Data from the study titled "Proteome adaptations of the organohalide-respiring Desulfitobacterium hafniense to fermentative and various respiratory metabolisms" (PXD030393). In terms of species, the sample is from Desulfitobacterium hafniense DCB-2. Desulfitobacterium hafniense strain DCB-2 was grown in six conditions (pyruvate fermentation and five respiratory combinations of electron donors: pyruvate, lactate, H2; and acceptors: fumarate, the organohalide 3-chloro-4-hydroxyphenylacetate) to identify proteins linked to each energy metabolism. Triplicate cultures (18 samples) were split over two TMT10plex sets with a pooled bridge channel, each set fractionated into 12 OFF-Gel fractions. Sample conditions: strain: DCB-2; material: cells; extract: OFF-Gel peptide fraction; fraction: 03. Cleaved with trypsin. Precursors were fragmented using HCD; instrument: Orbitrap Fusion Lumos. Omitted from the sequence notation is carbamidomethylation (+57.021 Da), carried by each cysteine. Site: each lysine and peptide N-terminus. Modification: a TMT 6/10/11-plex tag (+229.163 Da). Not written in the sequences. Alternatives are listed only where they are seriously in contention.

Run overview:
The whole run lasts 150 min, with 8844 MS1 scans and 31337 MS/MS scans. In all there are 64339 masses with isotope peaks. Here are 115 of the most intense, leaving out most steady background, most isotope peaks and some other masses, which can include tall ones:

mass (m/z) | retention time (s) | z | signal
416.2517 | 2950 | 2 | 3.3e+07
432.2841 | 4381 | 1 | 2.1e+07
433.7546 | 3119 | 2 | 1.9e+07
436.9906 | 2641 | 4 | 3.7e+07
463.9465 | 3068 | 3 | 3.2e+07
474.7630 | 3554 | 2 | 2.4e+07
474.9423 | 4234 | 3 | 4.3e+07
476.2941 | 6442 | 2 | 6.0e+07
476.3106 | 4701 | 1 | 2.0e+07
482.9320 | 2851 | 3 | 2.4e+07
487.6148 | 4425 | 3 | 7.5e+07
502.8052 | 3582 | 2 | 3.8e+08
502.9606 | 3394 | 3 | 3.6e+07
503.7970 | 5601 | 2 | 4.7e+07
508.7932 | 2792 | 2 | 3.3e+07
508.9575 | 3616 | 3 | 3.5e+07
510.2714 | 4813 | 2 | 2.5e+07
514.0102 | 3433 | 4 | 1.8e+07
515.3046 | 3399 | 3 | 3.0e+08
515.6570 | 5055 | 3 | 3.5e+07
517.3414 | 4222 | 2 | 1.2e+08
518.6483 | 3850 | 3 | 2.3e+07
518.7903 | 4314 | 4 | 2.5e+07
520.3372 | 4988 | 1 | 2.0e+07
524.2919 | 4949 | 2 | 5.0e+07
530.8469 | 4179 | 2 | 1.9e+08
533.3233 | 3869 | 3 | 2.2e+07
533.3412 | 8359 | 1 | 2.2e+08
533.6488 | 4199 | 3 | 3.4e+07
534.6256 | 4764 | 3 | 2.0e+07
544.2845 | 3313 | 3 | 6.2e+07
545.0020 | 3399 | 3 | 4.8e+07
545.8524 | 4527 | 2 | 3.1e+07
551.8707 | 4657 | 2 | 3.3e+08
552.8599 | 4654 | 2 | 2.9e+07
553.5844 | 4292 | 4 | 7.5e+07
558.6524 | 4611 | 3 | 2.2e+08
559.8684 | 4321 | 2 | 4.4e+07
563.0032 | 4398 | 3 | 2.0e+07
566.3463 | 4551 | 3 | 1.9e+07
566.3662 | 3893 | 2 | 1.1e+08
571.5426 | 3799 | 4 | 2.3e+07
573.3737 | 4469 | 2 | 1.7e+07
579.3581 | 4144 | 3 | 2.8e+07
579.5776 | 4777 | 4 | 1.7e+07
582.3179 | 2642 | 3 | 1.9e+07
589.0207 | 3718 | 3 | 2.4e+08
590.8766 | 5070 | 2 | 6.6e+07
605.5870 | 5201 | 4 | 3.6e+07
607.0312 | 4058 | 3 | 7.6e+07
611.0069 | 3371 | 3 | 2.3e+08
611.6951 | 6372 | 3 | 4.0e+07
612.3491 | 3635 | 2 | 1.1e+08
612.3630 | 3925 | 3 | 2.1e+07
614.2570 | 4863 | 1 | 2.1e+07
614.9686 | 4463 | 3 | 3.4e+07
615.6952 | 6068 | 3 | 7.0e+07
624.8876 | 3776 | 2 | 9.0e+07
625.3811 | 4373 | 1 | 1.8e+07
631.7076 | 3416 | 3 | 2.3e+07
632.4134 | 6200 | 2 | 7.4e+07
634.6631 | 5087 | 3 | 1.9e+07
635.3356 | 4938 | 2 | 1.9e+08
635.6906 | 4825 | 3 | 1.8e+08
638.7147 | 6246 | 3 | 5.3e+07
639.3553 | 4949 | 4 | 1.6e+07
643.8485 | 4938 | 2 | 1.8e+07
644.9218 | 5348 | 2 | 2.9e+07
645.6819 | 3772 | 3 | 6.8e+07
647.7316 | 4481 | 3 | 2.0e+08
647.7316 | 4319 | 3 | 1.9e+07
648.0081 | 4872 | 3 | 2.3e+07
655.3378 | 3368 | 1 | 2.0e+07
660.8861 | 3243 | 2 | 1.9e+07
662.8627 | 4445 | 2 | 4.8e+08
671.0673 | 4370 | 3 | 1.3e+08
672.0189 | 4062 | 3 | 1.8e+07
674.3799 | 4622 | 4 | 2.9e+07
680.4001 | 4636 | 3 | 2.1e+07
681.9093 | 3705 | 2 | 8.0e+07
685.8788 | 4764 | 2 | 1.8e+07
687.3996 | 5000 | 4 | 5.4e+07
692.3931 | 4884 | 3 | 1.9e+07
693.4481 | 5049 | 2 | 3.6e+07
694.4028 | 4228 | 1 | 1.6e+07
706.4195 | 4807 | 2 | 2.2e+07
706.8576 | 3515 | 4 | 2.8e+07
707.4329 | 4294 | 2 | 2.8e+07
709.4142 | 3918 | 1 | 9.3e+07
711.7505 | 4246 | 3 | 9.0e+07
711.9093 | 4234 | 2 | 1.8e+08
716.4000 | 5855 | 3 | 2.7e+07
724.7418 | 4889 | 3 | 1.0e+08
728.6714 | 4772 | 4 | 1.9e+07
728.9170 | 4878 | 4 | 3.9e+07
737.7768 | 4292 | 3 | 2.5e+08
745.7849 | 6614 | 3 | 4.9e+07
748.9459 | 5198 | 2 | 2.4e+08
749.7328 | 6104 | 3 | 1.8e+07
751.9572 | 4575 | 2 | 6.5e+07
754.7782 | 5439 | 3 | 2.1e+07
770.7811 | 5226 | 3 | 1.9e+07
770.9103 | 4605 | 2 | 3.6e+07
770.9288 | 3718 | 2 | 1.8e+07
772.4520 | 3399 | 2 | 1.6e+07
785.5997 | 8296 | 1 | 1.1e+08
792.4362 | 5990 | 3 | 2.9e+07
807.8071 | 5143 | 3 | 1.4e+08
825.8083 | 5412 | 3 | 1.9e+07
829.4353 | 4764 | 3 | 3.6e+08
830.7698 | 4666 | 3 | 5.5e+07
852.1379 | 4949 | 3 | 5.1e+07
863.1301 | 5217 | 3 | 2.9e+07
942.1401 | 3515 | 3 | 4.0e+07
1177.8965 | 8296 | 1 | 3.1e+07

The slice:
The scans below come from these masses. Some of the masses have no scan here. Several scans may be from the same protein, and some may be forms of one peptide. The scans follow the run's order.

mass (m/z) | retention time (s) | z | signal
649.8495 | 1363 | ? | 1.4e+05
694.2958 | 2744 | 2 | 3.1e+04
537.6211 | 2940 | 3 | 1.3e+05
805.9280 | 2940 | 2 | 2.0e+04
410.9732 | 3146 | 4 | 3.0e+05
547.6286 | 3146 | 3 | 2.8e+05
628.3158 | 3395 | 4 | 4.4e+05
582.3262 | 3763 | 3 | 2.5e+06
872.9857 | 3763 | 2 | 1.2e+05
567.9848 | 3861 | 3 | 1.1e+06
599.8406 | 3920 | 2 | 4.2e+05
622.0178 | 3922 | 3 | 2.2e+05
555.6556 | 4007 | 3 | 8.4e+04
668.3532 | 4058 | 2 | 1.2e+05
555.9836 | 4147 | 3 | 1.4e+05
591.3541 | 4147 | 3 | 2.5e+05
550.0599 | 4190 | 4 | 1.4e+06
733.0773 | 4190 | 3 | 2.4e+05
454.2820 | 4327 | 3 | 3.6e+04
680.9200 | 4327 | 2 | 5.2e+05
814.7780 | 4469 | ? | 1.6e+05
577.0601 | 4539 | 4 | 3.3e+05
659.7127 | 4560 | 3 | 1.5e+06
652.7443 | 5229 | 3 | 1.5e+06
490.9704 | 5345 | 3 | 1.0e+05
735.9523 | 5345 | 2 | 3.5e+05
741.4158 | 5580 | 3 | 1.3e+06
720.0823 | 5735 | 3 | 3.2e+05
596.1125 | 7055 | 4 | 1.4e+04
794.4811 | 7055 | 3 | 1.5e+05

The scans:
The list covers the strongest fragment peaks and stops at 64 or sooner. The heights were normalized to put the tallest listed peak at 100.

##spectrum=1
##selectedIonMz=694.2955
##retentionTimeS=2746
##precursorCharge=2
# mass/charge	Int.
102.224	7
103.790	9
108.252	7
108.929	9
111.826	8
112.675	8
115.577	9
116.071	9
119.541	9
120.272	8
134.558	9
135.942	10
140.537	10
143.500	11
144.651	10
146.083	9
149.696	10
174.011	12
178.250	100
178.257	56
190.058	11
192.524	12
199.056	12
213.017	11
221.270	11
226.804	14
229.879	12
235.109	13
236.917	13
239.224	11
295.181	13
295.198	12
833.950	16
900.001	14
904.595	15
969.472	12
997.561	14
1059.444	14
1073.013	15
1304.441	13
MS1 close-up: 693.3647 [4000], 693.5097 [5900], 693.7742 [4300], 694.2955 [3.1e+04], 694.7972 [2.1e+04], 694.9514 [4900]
Assignments: no ion series assigned
Putative IDs: unknown

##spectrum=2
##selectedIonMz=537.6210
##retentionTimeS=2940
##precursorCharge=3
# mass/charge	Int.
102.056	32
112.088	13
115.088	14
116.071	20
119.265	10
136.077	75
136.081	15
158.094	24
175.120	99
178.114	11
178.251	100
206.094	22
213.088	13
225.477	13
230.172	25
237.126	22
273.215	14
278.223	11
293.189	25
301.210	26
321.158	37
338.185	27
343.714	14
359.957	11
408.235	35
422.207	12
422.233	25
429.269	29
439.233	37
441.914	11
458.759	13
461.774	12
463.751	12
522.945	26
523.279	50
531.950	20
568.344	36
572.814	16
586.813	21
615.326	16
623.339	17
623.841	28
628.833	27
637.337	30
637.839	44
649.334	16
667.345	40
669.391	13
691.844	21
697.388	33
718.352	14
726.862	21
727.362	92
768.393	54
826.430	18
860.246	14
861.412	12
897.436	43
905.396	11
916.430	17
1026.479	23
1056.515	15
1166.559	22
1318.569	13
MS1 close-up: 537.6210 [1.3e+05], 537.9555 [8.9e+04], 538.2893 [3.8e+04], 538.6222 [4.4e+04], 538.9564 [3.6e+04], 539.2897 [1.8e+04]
Assignments: 175.120 = y1 | 338.185 = y2 | 439.233 = y3 | 667.345 = y5 | 768.393 = y6 | 897.436 = y7 | 1026.479 = y8 | 301.210 = b1 | 429.269 = b2 | 293.189 = b3(2+) | 422.233 = b5(2+) | 586.813 = b8(2+) | 637.337 = b9(2+) | 158.094 = y1-17 | 321.158 = y2-17 | 422.207 = y3-17 | 649.334 = y5-18 | 568.344 = b3-17 | 697.388 = b4-17 | 826.430 = b5-17 | 463.751 = b6-18(2+) | 1056.515 = b7-17 | 273.215 = a1 | 102.056 = immonium E | 112.088 = immonium R-17 | 136.077 = immonium Y | 230.172 = whole tag | 637.839 = b9(2+) M+1
Putative IDs:
* AQREETEVTYR, secure

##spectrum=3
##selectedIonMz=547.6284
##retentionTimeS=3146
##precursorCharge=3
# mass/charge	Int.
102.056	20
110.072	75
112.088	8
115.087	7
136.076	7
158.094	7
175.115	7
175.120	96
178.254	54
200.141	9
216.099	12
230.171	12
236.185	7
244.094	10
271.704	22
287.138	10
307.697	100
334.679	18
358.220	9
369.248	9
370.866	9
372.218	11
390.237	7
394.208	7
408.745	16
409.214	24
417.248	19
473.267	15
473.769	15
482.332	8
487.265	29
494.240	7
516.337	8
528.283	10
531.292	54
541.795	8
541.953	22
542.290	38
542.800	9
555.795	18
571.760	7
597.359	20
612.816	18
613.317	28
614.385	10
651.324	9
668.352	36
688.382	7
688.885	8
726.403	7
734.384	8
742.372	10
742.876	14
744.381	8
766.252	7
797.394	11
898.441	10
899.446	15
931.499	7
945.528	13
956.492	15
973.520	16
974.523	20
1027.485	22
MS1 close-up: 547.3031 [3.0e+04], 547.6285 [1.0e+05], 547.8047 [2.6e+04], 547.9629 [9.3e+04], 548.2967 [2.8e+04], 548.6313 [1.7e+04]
Assignments: 175.120 = y1 | 417.248 = y3 | 531.292 = y4 | 668.352 = y5 | 334.679 = y5(2+) | 797.394 = y6 | 898.441 = y7 | 1027.485 = y8 | 571.760 = y9(2+) | 614.385 = b3 | 307.697 = b3(2+) | 372.218 = b4(2+) | 973.520 = b6 | 487.265 = b6(2+) | 555.795 = b7(2+) | 612.816 = b8(2+) | 158.094 = y1-17 | 287.138 = y2-17 | 651.324 = y5-17 | 482.332 = b2-17 | 597.359 = b3-17 | 726.403 = b4-17 | 956.492 = b6-17 | 945.528 = a6 | 541.953 = prec-17(3+) | 494.240 = internal-EHNL | 102.056 = immonium E | 110.072 = immonium H | 112.088 = immonium R-17 | 230.171 = whole tag | 542.290 = prec-17(3+) M+1
Putative IDs:
* RLDETEHNLER, secure

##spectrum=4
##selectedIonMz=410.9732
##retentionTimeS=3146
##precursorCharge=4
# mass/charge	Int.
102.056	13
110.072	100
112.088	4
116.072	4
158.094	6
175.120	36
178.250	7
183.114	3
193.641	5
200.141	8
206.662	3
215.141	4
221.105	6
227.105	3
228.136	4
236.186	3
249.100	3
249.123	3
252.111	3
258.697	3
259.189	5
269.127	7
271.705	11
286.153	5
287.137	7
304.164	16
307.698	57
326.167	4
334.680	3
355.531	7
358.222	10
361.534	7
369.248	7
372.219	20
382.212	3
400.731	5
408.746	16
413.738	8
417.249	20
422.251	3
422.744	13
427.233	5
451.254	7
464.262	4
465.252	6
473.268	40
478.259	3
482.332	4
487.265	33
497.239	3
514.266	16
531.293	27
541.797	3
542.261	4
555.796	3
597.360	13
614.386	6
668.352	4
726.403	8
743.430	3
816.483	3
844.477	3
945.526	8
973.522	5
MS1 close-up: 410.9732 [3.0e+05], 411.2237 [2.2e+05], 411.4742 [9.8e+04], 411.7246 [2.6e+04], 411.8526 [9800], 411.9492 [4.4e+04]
The same neutral mass as scan 3, at another charge and at about the same time. The peaks in common include scan 3's b6, b6(2+), b7(2+), y1, y3, y4, y5 and y5(2+).
Assignments: 175.120 = y1 | 304.164 = y2 | 417.249 = y3 | 531.293 = y4 | 668.352 = y5 | 334.680 = y5(2+) | 193.641 = b1(2+) | 614.386 = b3 | 307.698 = b3(2+) | 743.430 = b4 | 372.219 = b4(2+) | 844.477 = b5 | 422.744 = b5(2+) | 973.522 = b6 | 487.265 = b6(2+) | 555.796 = b7(2+) | 158.094 = y1-17 | 286.153 = y2-18 | 287.137 = y2-17 | 514.266 = y4-17 | 326.167 = y5-17(2+) | 482.332 = b2-17 | 597.360 = b3-17 | 726.403 = b4-17 | 413.738 = b5-18(2+) | 478.259 = b6-18(2+) | 816.483 = a5 | 945.526 = a6 | 200.141 = internal-NL-28 | 228.136 = internal-NL | 252.111 = internal-HN | 102.056 = immonium E | 110.072 = immonium H | 112.088 = immonium R-17
Putative IDs:
* RLDETEHNLER, secure

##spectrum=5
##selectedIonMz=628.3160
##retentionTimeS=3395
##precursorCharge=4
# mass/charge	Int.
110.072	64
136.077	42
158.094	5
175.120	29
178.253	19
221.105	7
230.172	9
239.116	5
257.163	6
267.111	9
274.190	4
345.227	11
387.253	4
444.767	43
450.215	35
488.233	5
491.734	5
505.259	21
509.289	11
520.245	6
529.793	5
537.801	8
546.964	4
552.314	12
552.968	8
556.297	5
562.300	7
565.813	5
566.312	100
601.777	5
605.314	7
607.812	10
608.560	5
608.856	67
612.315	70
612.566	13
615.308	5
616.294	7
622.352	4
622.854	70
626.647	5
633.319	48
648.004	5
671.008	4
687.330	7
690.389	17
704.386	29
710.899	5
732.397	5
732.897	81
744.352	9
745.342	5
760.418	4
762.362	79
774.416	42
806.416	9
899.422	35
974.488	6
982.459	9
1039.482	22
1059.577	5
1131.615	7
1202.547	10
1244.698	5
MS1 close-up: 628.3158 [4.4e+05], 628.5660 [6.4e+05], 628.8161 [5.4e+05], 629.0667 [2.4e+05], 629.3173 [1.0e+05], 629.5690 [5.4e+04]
Assignments: 175.120 = y1 | 274.190 = y2 | 345.227 = y3 | 505.259 = y4 | 633.319 = y5 | 762.362 = y6 | 899.422 = y7 | 450.215 = y7(2+) | 387.253 = b3(2+) | 444.767 = b4(2+) | 509.289 = b5(2+) | 537.801 = b6(2+) | 1131.615 = b7 | 566.312 = b7(2+) | 1244.698 = b8 | 622.854 = b8(2+) | 704.386 = b9(2+) | 732.897 = b10(2+) | 806.416 = b11(2+) | 626.647 = b13(3+) | 158.094 = y1-17 | 257.163 = y2-17 | 488.233 = y4-17 | 616.294 = y5-17 | 744.352 = y6-18 | 745.342 = y6-17 | 982.459 = y8-64 | 1039.482 = y9-64 | 1202.547 = y10-64 | 612.315 = prec-64(4+) | 239.116 = internal-HE-28 | 267.111 = internal-HE | 110.072 = immonium H | 136.077 = immonium Y | 230.172 = whole tag | 612.566 = prec-64(4+) M+1
Putative IDs:
* GKEDEGGIYGM[+15.9949]HEQCAVR, secure

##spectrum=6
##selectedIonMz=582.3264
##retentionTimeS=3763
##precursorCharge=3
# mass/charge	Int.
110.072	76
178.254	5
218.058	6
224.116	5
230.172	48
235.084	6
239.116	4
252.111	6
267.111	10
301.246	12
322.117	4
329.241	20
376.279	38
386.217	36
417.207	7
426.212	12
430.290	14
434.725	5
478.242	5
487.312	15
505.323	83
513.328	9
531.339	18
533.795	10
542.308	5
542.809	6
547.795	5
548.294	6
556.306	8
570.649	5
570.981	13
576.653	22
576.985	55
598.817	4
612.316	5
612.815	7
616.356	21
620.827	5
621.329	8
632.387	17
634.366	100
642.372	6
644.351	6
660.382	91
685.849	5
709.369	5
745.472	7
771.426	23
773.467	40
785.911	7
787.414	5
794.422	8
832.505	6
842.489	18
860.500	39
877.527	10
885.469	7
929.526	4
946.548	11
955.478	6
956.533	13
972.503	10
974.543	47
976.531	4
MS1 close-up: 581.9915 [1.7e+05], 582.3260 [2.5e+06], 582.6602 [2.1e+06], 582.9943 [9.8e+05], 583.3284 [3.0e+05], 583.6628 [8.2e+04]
Assignments: 376.279 = y1 | 505.323 = y2 | 634.366 = y3 | 771.426 = y4 | 386.217 = y4(2+) | 885.469 = y5 | 972.503 = y6 | 329.241 = b1 | 430.290 = b2 | 531.339 = b3 | 660.382 = b4 | 773.467 = b5 | 860.500 = b6 | 974.543 = b7 | 556.306 = b8(2+) | 620.827 = b9(2+) | 487.312 = y2-18 | 616.356 = y3-18 | 434.725 = y5-17(2+) | 955.478 = y6-17 | 478.242 = y6-17(2+) | 598.817 = y8-18(2+) | 513.328 = b3-18 | 642.372 = b4-18 | 842.489 = b6-18 | 956.533 = b7-18 | 547.795 = b8-17(2+) | 612.316 = b9-17(2+) | 301.246 = a1 | 632.387 = a4 | 745.472 = a5 | 832.505 = a6 | 946.548 = a7 | 576.653 = prec-17(3+) | 224.116 = internal-NH-28 | 239.116 = internal-HE-28 | 252.111 = internal-NH | 267.111 = internal-HE | 110.072 = immonium H | 230.172 = whole tag | 548.294 = b8-17(2+) M+1 | 612.815 = b9-17(2+) M+1
Putative IDs:
* VTTELSNHEEK, secure

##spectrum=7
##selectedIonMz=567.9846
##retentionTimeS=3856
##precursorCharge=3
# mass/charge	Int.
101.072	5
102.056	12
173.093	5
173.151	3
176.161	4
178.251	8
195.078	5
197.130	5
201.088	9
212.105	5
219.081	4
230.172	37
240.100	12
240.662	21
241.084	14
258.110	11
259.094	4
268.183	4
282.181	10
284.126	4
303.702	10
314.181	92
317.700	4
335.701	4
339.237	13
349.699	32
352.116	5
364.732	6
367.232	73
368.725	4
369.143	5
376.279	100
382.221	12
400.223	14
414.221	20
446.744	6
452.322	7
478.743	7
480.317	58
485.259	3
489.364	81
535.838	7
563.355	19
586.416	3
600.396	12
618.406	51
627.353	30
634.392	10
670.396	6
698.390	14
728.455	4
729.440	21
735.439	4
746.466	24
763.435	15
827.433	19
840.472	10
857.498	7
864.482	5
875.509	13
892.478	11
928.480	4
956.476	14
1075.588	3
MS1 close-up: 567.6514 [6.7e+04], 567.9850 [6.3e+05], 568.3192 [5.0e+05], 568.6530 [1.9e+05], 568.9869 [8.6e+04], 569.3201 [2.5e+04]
Assignments: 376.279 = y1 | 489.364 = y2 | 618.406 = y3 | 746.466 = y4 | 875.509 = y5 | 1075.588 = y7 | 367.232 = b1 | 480.317 = b2 | 240.662 = b2(2+) | 627.353 = b3 | 314.181 = b3(2+) | 698.390 = b4 | 349.699 = b4(2+) | 827.433 = b5 | 414.221 = b5(2+) | 956.476 = b6 | 478.743 = b6(2+) | 600.396 = y3-18 | 728.455 = y4-18 | 729.440 = y4-17 | 364.732 = y4-18(2+) | 857.498 = y5-18 | 563.355 = b3-64 | 634.392 = b4-64 | 763.435 = b5-64 | 892.478 = b6-64 | 339.237 = a1 | 452.322 = a2 | 670.396 = a4 | 928.480 = a6 | 173.093 = internal-AE-28 | 201.088 = internal-AE | 219.081 = internal-M[+15.9949]A | 240.100 = internal-EQ-18 | 241.084 = internal-EE-18 | 258.110 = internal-EQ | 259.094 = internal-EE | 101.072 = immonium Q | 102.056 = immonium E | 230.172 = whole tag
Putative IDs:
* HLM[+15.9949]AEEQELK, secure

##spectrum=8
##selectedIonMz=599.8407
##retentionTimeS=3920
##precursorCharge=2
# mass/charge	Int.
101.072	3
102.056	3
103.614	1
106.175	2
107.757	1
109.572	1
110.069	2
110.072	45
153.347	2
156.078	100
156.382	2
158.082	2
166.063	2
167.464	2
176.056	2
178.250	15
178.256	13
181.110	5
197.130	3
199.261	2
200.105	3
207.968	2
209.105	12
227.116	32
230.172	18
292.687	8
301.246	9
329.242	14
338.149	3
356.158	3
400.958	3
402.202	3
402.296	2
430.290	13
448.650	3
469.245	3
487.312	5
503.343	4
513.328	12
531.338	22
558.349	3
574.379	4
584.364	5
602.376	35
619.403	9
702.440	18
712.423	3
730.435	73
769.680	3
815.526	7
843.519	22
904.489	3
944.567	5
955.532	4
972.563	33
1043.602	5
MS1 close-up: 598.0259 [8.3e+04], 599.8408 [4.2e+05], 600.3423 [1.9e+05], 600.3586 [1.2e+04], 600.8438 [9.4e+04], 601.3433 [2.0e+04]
Assignments: 156.078 = y1 | 227.116 = y2 | 356.158 = y3 | 469.245 = y4 | 329.242 = b1 | 430.290 = b2 | 531.338 = b3 | 602.376 = b4 | 730.435 = b5 | 843.519 = b6 | 972.563 = b7 | 1043.602 = b8 | 209.105 = y2-18 | 338.149 = y3-18 | 513.328 = b3-18 | 584.364 = b4-18 | 712.423 = b5-18 | 955.532 = b7-17 | 301.246 = a1 | 402.296 = a2 | 503.343 = a3 | 574.379 = a4 | 702.440 = a5 | 815.526 = a6 | 944.567 = a7 | 200.105 = internal-AQ | 402.202 = internal-TTAQ | 101.072 = immonium Q | 102.056 = immonium E | 110.072 = immonium H | 230.172 = whole tag
Putative IDs:
* VTTAQLEAH, secure

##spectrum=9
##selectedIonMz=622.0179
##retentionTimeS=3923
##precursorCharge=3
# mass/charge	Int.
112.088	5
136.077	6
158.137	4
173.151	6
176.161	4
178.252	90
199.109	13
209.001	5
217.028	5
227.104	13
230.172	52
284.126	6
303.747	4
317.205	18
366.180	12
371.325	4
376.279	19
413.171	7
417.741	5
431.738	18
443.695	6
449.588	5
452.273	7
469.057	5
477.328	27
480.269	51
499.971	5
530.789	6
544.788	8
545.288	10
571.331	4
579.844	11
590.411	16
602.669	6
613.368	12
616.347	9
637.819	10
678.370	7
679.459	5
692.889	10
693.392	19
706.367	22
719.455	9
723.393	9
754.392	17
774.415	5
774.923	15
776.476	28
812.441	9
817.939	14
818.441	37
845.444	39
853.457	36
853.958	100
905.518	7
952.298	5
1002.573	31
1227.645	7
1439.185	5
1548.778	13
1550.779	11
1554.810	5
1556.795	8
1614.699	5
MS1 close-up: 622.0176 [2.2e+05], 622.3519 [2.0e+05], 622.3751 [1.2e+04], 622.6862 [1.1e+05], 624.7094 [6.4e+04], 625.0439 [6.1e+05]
Assignments: 376.279 = y1 | 477.328 = y2 | 590.411 = y3 | 719.455 = y4 | 776.476 = y5 | 905.518 = y6 | 1002.573 = y7 | 579.844 = y8(2+) | 692.889 = y10(2+) | 774.415 = y11(2+) | 317.205 = b1 | 480.269 = b2 | 706.367 = b4 | 431.738 = b5(2+) | 544.788 = b7(2+) | 637.819 = b9(2+) | 571.331 = y8-17(2+) | 845.444 = b5-17 | 452.273 = a2 | 678.370 = a4 | 616.347 = prec-17(3+) | 284.126 = internal-PEG | 413.171 = internal-PEGE | 112.088 = immonium R-17 | 136.077 = immonium Y | 230.172 = whole tag | 545.288 = b7(2+) M+1
Putative IDs:
* SYPERPEGELTK, secure

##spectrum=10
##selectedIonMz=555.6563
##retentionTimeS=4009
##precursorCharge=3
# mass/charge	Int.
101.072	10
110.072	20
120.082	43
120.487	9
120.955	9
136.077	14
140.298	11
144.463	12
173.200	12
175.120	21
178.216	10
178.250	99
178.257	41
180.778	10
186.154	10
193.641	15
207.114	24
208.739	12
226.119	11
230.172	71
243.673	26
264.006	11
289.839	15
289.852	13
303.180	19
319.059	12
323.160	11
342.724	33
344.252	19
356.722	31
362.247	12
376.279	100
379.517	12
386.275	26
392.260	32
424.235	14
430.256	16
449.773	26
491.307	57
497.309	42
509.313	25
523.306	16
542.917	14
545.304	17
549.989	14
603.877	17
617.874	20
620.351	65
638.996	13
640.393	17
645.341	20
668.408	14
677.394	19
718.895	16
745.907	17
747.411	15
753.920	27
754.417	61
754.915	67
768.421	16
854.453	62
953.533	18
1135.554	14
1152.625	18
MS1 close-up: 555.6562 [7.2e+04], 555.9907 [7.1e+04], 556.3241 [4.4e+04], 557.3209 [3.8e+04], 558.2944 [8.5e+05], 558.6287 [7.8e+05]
Assignments: 376.279 = y1 | 491.307 = y2 | 620.351 = y3 | 854.453 = y5 | 386.275 = b1 | 193.641 = b1(2+) | 356.722 = b4(2+) | 449.773 = b6(2+) | 523.306 = b7(2+) | 645.341 = b9(2+) | 497.309 = b2-17 | 101.072 = immonium Q | 120.082 = immonium F | 230.172 = whole tag
Putative IDs:
* RQPTVSFEDK, secure

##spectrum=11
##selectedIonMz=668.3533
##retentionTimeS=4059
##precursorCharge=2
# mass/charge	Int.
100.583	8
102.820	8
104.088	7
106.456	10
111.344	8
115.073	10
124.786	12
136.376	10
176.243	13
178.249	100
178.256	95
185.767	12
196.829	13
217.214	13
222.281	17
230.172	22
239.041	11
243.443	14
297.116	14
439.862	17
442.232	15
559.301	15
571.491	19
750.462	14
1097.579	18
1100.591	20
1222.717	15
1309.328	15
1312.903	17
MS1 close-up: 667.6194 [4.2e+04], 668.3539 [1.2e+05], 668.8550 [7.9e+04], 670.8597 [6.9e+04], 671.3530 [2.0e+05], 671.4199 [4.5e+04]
Assignments: no ion series assigned
Putative IDs: no reliable match

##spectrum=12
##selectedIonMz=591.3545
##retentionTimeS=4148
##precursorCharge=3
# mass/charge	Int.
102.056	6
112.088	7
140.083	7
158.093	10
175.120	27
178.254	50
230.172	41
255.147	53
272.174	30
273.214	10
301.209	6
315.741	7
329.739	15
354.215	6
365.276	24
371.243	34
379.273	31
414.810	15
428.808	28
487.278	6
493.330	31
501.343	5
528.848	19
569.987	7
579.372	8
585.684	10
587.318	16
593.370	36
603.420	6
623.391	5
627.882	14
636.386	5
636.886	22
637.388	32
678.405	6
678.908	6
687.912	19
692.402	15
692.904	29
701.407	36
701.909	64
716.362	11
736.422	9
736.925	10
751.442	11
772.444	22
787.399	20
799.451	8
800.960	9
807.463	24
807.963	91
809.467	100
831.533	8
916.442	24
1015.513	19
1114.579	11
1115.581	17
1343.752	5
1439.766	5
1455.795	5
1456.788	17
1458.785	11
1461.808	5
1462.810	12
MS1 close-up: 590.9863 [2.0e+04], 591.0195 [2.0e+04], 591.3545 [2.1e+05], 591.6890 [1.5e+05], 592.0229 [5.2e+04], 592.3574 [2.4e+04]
Assignments: 175.120 = y1 | 272.174 = y2 | 371.243 = y3 | 587.318 = y5 | 716.362 = y6 | 787.399 = y7 | 916.442 = y8 | 1015.513 = y9 | 1114.579 = y10 | 736.422 = y11(2+) | 301.209 = b1 | 329.739 = b2(2+) | 379.273 = b3(2+) | 428.808 = b4(2+) | 493.330 = b5(2+) | 528.848 = b6(2+) | 593.370 = b7(2+) | 636.886 = b8(2+) | 701.407 = b9(2+) | 158.093 = y1-17 | 255.147 = y2-17 | 354.215 = y3-17 | 627.882 = b8-18(2+) | 692.402 = b9-18(2+) | 273.214 = a1 | 102.056 = immonium E | 112.088 = immonium R-17 | 230.172 = whole tag | 637.388 = b8(2+) M+1 | 736.925 = y11(2+) M+1
Putative IDs:
* AKVVEAESEVPR, secure

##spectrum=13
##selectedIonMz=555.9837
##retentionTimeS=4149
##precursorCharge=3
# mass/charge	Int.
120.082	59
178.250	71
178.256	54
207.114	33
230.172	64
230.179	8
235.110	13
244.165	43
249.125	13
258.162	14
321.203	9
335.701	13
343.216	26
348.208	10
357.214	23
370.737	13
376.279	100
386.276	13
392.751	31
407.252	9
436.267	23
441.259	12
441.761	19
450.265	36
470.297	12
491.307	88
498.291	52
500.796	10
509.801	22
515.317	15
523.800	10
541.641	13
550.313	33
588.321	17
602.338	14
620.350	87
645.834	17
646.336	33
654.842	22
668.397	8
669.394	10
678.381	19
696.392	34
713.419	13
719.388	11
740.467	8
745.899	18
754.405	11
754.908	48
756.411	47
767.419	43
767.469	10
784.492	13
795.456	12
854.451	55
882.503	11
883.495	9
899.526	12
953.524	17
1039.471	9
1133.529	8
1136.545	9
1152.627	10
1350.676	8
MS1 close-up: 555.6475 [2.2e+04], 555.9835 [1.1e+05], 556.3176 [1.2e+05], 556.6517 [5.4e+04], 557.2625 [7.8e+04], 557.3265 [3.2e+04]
Compared with scan 10, this peptide measures about 0.98 Da heavier. The peaks in common include that scan's b1, y1, y2, y3 and y5. Moved by the same mass, divided by the ion's charge: scan 10's b4(2+) to 357.214, b6(2+) to 450.265, b7(2+) to 523.800, b9(2+) to 645.834.
Assignments: 376.279 = y1 | 491.307 = y2 | 620.350 = y3 | 767.419 = y4 | 854.451 = y5 | 953.524 = y6 | 386.276 = b1 | 515.317 = b2 | 258.162 = b2(2+) | 713.419 = b4 | 357.214 = b4(2+) | 899.526 = b6 | 450.265 = b6(2+) | 523.800 = b7(2+) | 588.321 = b8(2+) | 645.834 = b9(2+) | 602.338 = y3-18 | 498.291 = b2-17 | 696.392 = b4-17 | 348.208 = b4-18(2+) | 795.456 = b5-17 | 882.503 = b6-17 | 441.259 = b6-18(2+) | 550.313 = prec-17(3+) | 207.114 = internal-SF-28 | 235.110 = internal-SF | 120.082 = immonium F | 230.172 = whole tag
Putative IDs:
* RQ[+0.9840]PTVSFEDK, secure

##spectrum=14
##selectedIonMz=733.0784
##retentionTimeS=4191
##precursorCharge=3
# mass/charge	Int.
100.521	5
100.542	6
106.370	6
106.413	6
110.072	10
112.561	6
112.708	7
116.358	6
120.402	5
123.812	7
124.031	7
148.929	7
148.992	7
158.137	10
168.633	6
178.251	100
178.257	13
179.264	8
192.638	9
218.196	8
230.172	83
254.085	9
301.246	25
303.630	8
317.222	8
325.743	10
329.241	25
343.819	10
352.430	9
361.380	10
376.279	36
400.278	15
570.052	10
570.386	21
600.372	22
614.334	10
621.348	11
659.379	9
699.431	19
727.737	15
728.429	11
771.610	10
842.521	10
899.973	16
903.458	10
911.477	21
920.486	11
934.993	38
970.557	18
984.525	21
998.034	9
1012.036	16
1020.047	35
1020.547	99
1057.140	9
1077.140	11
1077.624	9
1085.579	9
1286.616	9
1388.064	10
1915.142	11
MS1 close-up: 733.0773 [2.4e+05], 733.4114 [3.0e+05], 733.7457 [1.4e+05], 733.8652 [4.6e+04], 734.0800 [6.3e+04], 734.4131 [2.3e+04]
Assignments: 376.279 = y1 | 600.372 = y3 | 728.429 = y4 | 970.557 = y6 | 1085.579 = y7 | 621.348 = y8(2+) | 934.993 = y14(2+) | 329.241 = b1 | 400.278 = b2 | 570.386 = b4 | 699.431 = b5 | 614.334 = b9(2+) | 911.477 = b14(2+) | 301.246 = a1 | 110.072 = immonium H | 230.172 = whole tag
Putative IDs:
* VAGIEQERDELQSHK, secure

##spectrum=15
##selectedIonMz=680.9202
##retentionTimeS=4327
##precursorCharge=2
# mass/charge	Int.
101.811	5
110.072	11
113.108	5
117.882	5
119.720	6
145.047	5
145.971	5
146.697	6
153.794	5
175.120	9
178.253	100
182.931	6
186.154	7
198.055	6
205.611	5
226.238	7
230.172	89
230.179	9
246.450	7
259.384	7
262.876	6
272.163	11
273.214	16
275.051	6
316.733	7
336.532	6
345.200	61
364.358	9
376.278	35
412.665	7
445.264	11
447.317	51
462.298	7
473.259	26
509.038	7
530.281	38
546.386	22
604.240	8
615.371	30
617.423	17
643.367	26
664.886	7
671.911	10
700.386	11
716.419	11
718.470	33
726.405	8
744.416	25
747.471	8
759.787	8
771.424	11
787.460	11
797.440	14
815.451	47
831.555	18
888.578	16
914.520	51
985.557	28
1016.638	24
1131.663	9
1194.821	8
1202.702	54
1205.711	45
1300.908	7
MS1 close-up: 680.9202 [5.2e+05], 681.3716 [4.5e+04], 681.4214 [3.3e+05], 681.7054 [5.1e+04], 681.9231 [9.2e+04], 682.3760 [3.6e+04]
Assignments: 376.278 = y1 | 447.317 = y2 | 546.386 = y3 | 617.423 = y4 | 718.470 = y5 | 831.555 = y6 | 888.578 = y7 | 1016.638 = y8 | 345.200 = b1 | 473.259 = b2 | 530.281 = b3 | 643.367 = b4 | 744.416 = b5 | 815.451 = b6 | 914.520 = b7 | 985.557 = b8 | 726.405 = b5-18 | 797.440 = b6-18 | 445.264 = a2 | 615.371 = a4 | 716.419 = a5 | 787.460 = a6 | 671.911 = prec-18(2+) | 272.163 = internal-GLT | 230.172 = whole tag
Putative IDs:
* DQGLTAVAK, secure

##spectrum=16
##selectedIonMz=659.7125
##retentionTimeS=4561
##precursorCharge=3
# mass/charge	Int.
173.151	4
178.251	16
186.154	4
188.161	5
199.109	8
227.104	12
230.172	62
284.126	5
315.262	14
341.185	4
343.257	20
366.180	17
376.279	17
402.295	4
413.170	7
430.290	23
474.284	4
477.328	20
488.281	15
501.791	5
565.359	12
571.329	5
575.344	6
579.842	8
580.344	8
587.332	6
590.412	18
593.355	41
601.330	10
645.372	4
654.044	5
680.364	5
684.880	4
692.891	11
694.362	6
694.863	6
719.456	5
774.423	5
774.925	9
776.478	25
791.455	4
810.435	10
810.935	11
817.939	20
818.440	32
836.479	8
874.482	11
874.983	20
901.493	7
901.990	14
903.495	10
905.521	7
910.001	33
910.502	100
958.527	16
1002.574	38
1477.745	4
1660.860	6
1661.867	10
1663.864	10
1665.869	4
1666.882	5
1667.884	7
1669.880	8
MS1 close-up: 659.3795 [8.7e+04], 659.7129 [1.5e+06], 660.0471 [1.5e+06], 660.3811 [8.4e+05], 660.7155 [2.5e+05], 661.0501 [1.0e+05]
Against scan 9, this peptide measures about 113.08 Da heavier. The peaks in common include that scan's y3, y4, y5, y6, y7, y8(2+), y10(2+) and y11(2+). Moved by the same mass, divided by the ion's charge: scan 9's b1 to 430.290 (b2 here), b2 to 593.355 (b3 here), b5(2+) to 488.281 (b6(2+) here), b7(2+) to 601.330 (b8(2+) here), b9(2+) to 694.362 (b10(2+) here).
Assignments: 376.279 = y1 | 477.328 = y2 | 590.412 = y3 | 719.456 = y4 | 776.478 = y5 | 905.521 = y6 | 1002.574 = y7 | 501.791 = y7(2+) | 579.842 = y8(2+) | 692.891 = y10(2+) | 774.423 = y11(2+) | 817.939 = y12(2+) | 343.257 = b1 | 430.290 = b2 | 593.355 = b3 | 488.281 = b6(2+) | 601.330 = b8(2+) | 694.362 = b10(2+) | 571.329 = y8-17(2+) | 575.344 = b3-18 | 958.527 = b6-17 | 315.262 = a1 | 402.295 = a2 | 565.359 = a3 | 199.109 = internal-PE-28 | 227.104 = internal-PE | 284.126 = internal-PEG | 413.170 = internal-PEGE | 230.172 = whole tag | 580.344 = y8(2+) M+1 | 694.863 = b10(2+) M+1 | 818.440 = y12(2+) M+1
Putative IDs:
* LSYPERPEGELTK, secure

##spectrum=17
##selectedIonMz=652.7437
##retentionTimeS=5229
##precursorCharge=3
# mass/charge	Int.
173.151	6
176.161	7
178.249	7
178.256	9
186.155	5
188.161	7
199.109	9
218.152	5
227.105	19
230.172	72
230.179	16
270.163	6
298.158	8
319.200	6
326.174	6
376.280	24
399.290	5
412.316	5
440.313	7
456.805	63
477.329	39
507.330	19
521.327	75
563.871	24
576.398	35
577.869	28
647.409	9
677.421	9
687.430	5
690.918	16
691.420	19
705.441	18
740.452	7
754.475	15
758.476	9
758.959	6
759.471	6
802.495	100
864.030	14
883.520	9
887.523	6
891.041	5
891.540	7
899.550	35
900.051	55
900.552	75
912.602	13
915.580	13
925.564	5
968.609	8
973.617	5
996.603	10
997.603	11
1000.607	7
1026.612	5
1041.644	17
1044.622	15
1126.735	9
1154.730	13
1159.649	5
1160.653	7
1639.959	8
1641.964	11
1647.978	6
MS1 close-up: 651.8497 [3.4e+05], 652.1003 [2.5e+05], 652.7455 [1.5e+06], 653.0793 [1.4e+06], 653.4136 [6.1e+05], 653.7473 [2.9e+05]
Assignments: 376.280 = y1 | 477.329 = y2 | 576.398 = y3 | 705.441 = y4 | 802.495 = y5 | 915.580 = y6 | 1044.622 = y7 | 1159.649 = y8 | 758.959 = y9(2+) | 440.313 = b2 | 399.290 = b3(2+) | 912.602 = b4 | 456.805 = b4(2+) | 1041.644 = b5 | 521.327 = b5(2+) | 1154.730 = b6 | 577.869 = b6(2+) | 690.918 = b8(2+) | 740.452 = b9(2+) | 687.430 = y4-18 | 1026.612 = y7-18 | 412.316 = a2 | 1126.735 = a6 | 199.109 = internal-PE-28 | 227.105 = internal-PE | 326.174 = internal-PEV | 230.172 = whole tag | 691.420 = b8(2+) M+1 | 1160.653 = y8 M+1
Putative IDs:
* PLKDELPEVTK, secure

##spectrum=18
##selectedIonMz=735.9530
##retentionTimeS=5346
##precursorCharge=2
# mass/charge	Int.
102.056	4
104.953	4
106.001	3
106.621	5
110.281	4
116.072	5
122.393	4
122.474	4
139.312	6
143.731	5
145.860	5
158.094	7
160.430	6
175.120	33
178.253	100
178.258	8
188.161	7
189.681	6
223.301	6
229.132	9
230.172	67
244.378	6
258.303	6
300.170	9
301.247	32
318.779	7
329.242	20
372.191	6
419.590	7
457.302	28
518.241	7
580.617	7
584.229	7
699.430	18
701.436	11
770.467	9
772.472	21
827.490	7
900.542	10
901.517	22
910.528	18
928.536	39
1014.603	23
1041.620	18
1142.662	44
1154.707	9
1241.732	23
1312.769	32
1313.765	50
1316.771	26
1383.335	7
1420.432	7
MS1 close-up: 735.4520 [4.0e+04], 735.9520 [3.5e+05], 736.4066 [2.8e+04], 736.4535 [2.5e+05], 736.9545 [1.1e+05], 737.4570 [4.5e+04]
Assignments: 175.120 = y1 | 701.436 = y7 | 772.472 = y8 | 901.517 = y9 | 1014.603 = y10 | 1142.662 = y11 | 329.242 = b1 | 457.302 = b2 | 699.430 = b4 | 770.467 = b5 | 827.490 = b6 | 928.536 = b7 | 1041.620 = b8 | 1154.707 = b9 | 158.094 = y1-17 | 229.132 = y2-17 | 300.170 = y3-17 | 910.528 = b7-18 | 301.247 = a1 | 900.542 = a7 | 102.056 = immonium E | 230.172 = whole tag
Putative IDs:
* VQIEAGTIIAAR, secure

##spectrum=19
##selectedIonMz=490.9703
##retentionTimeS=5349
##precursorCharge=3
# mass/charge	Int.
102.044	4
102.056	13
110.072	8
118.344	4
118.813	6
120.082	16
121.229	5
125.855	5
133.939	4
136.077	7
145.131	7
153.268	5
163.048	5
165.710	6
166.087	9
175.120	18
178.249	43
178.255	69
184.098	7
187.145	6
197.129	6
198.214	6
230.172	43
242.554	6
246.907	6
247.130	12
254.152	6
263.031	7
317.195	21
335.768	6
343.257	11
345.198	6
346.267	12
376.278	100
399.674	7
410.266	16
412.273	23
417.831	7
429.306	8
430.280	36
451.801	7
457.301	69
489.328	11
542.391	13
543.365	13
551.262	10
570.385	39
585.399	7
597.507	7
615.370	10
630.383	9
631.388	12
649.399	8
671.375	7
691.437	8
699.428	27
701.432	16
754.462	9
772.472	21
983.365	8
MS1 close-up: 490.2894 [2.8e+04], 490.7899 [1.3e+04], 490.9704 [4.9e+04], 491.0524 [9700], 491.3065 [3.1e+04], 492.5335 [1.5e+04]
The same neutral mass as scan 18, at another charge and at about the same time. Shared peaks include that scan's b2, b4, y1, y7 and y8.
Assignments: 175.120 = y1 | 317.195 = y3 | 430.280 = y4 | 543.365 = y5 | 701.432 = y7 | 772.472 = y8 | 457.301 = b2 | 570.385 = b3 | 699.428 = b4 | 754.462 = y8-18 | 429.306 = a2 | 542.391 = a3 | 102.056 = immonium E | 230.172 = whole tag
Putative IDs:
* VQIEAGTIIAAR, secure

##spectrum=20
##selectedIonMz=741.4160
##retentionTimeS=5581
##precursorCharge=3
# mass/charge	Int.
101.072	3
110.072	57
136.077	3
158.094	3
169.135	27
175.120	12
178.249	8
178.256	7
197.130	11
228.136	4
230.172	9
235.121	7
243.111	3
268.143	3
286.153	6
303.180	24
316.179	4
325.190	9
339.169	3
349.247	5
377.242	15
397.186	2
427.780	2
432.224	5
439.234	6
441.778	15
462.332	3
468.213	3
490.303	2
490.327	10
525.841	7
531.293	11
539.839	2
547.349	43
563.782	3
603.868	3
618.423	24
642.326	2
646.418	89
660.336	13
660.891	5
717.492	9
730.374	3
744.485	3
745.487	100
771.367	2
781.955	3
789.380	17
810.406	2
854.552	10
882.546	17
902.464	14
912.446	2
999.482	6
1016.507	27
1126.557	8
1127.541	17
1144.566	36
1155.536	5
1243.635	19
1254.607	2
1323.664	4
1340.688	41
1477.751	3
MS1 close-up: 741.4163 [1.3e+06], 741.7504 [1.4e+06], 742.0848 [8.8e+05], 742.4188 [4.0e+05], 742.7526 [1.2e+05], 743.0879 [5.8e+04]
Assignments: 175.120 = y1 | 303.180 = y2 | 432.224 = y3 | 531.293 = y4 | 660.336 = y5 | 789.380 = y6 | 902.464 = y7 | 1016.507 = y8 | 1144.566 = y9 | 1243.635 = y10 | 1340.688 = y11 | 1477.751 = y12 | 377.242 = b1 | 490.327 = b2 | 547.349 = b3 | 646.418 = b4 | 745.487 = b5 | 882.546 = b6 | 441.778 = b6(2+) | 490.303 = b7(2+) | 539.839 = b8(2+) | 603.868 = b9(2+) | 660.891 = b10(2+) | 781.955 = b12(2+) | 158.094 = y1-17 | 286.153 = y2-17 | 642.326 = y5-18 | 771.367 = y6-18 | 999.482 = y8-17 | 1126.557 = y9-18 | 1127.541 = y9-17 | 563.782 = y9-18(2+) | 1323.664 = y11-17 | 730.374 = y12-18(2+) | 349.247 = a1 | 462.332 = a2 | 618.423 = a4 | 717.492 = a5 | 854.552 = a6 | 169.135 = internal-PV-28 | 197.130 = internal-PV | 228.136 = internal-VQ | 235.121 = internal-HP | 243.111 = internal-QN | 325.190 = internal-PVQ | 439.234 = internal-PVQN | 101.072 = immonium Q | 110.072 = immonium H | 230.172 = whole tag
Putative IDs:
* FIGVVHPVQNLEEVEQR, secure

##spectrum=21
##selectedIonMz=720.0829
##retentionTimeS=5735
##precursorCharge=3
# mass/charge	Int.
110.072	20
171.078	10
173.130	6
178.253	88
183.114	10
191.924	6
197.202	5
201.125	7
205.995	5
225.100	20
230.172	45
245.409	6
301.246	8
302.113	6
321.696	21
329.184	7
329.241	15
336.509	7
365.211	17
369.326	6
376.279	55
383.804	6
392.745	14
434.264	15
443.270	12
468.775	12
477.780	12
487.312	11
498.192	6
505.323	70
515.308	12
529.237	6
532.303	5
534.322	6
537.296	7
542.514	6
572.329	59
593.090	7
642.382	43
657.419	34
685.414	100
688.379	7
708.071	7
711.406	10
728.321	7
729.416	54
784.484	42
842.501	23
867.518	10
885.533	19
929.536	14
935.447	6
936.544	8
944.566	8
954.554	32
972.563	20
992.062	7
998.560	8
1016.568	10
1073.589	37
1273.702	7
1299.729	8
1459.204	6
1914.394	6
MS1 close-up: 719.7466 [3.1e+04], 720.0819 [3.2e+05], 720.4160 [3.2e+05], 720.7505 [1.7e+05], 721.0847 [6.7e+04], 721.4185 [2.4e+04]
Assignments: 376.279 = y1 | 505.323 = y2 | 642.382 = y3 | 321.696 = y3(2+) | 729.416 = y4 | 365.211 = y4(2+) | 842.501 = y5 | 929.536 = y6 | 1016.568 = y7 | 1073.589 = y8 | 537.296 = y8(2+) | 1273.702 = y10 | 329.241 = b1 | 515.308 = b3 | 572.329 = b4 | 685.414 = b5 | 784.484 = b6 | 885.533 = b7 | 972.563 = b8 | 711.406 = y4-18 | 998.560 = y7-18 | 867.518 = b7-18 | 954.554 = b8-18 | 301.246 = a1 | 487.312 = a3 | 657.419 = a5 | 944.566 = a8 | 173.130 = internal-VT-28 | 183.114 = internal-VT-18 | 201.125 = internal-VT | 225.100 = internal-SH | 110.072 = immonium H | 230.172 = whole tag
Putative IDs:
* VGEGIVTSIGSSLSHEK, secure

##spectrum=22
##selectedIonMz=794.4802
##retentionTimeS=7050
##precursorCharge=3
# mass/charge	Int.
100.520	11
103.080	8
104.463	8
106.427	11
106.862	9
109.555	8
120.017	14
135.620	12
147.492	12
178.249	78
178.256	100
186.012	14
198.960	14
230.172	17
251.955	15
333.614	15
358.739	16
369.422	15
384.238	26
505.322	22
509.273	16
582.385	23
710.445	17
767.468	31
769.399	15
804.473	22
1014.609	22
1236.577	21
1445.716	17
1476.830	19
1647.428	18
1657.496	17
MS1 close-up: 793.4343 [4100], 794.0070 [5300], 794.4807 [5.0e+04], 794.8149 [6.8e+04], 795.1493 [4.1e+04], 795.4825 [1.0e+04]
Assignments: 505.322 = y2 | 804.473 = y5 | 1014.609 = y7 | 582.385 = b4 | 710.445 = b5 | 767.468 = b6 | 230.172 = whole tag
Putative IDs:
* AAPIQGVTLLSSPLEAVEK, probable

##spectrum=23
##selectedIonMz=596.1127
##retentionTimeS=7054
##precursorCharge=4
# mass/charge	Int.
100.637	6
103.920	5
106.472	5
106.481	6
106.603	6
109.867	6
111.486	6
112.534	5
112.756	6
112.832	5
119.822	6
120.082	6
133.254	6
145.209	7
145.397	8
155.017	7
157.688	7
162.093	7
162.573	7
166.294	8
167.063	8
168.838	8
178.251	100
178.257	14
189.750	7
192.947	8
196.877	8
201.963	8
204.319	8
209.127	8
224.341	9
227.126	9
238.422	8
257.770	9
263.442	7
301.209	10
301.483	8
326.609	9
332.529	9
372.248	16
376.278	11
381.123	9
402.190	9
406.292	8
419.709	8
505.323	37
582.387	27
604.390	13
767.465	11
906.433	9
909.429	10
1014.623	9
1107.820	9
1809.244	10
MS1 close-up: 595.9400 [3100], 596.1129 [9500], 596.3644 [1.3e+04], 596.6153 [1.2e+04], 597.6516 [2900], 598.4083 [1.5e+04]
Same neutral mass as scan 22, in a different charge state and at about the same time. Recurring here: that scan's b4, b6, y2 and y7.
Assignments: 376.278 = y1 | 505.323 = y2 | 604.390 = y3 | 1014.623 = y7 | 301.209 = b1 | 372.248 = b2 | 582.387 = b4 | 767.465 = b6
Putative IDs:
* AAPIQGVTLLSSPLEAVEK, probable

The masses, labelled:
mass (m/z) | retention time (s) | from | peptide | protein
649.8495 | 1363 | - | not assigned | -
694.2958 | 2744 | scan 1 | not assigned | -
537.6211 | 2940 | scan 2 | AQREETEVTYR | rnc
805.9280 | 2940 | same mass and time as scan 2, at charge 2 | AQREETEVTYR | rnc
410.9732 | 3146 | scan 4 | RLDETEHNLER | smc
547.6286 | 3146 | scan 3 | RLDETEHNLER | smc
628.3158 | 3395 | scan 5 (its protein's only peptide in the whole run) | GKEDEGGIYGM[+15.9949]HEQCAVR | Uncharacterized protein (B8G070) (rests on one peptide)
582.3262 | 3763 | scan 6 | VTTELSNHEEK | smc
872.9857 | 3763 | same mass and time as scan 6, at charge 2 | VTTELSNHEEK | smc
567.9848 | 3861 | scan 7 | HLM[+15.9949]AEEQELK | smc
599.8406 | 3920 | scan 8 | VTTAQLEAH | floA
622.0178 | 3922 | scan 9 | SYPERPEGELTK | rnc
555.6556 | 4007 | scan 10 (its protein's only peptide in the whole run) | RQPTVSFEDK | RNA binding S1 domain protein (B8FZC7) (rests on one peptide)
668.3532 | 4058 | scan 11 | not assigned | -
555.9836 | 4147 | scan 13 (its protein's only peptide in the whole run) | RQ[+0.9840]PTVSFEDK | RNA binding S1 domain protein (B8FZC7) (rests on one peptide)
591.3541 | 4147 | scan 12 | AKVVEAESEVPR | floA
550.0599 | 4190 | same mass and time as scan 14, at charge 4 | VAGIEQERDELQSHK | smc
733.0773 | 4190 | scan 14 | VAGIEQERDELQSHK | smc
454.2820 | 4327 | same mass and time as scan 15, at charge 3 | DQGLTAVAK | Flagellar Assembly Protein A N-terminal region domain-containing protein (B8FTL6)
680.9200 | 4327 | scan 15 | DQGLTAVAK | Flagellar Assembly Protein A N-terminal region domain-containing protein (B8FTL6)
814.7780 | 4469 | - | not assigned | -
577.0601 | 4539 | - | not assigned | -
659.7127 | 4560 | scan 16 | LSYPERPEGELTK | rnc
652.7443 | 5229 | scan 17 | PLKDELPEVTK | Glycolate oxidase iron-sulfur subunit (B8FWM0)
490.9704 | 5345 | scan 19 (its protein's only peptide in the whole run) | VQIEAGTIIAAR | Phosphate propanoyltransferase (B8FT28) (rests on one peptide)
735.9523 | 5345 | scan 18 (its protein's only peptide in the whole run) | VQIEAGTIIAAR | Phosphate propanoyltransferase (B8FT28) (rests on one peptide)
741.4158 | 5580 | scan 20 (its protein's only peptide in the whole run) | FIGVVHPVQNLEEVEQR | YigZ family protein (B8G027) (rests on one peptide)
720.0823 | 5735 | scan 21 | VGEGIVTSIGSSLSHEK | floA
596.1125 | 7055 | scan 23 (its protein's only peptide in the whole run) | AAPIQGVTLLSSPLEAVEK | Dipicolinic acid synthetase, A subunit (B8FQZ2) (rests on one peptide)
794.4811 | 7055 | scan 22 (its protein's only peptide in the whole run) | AAPIQGVTLLSSPLEAVEK | Dipicolinic acid synthetase, A subunit (B8FQZ2) (rests on one peptide)

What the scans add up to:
- Scans 2, 9 and 16: 3 peptides of Ribonuclease 3 (rnc, B8FRR9). These scans cover residues 94-106 and 199-209 of its 262 residues.
- Scans 3, 4, 6, 7 and 14: 4 peptides of Chromosome partition protein Smc (smc, B8FRR8). These scans cover residues 188-198, 329-339, 727-736 and 767-781 of its 1198 residues.
- Scans 8, 12 and 21: 3 peptides of Flotillin-like protein FloA (floA, B8FYJ9). These scans cover residues 75-83, 178-194 and 276-287 of its 333 residues.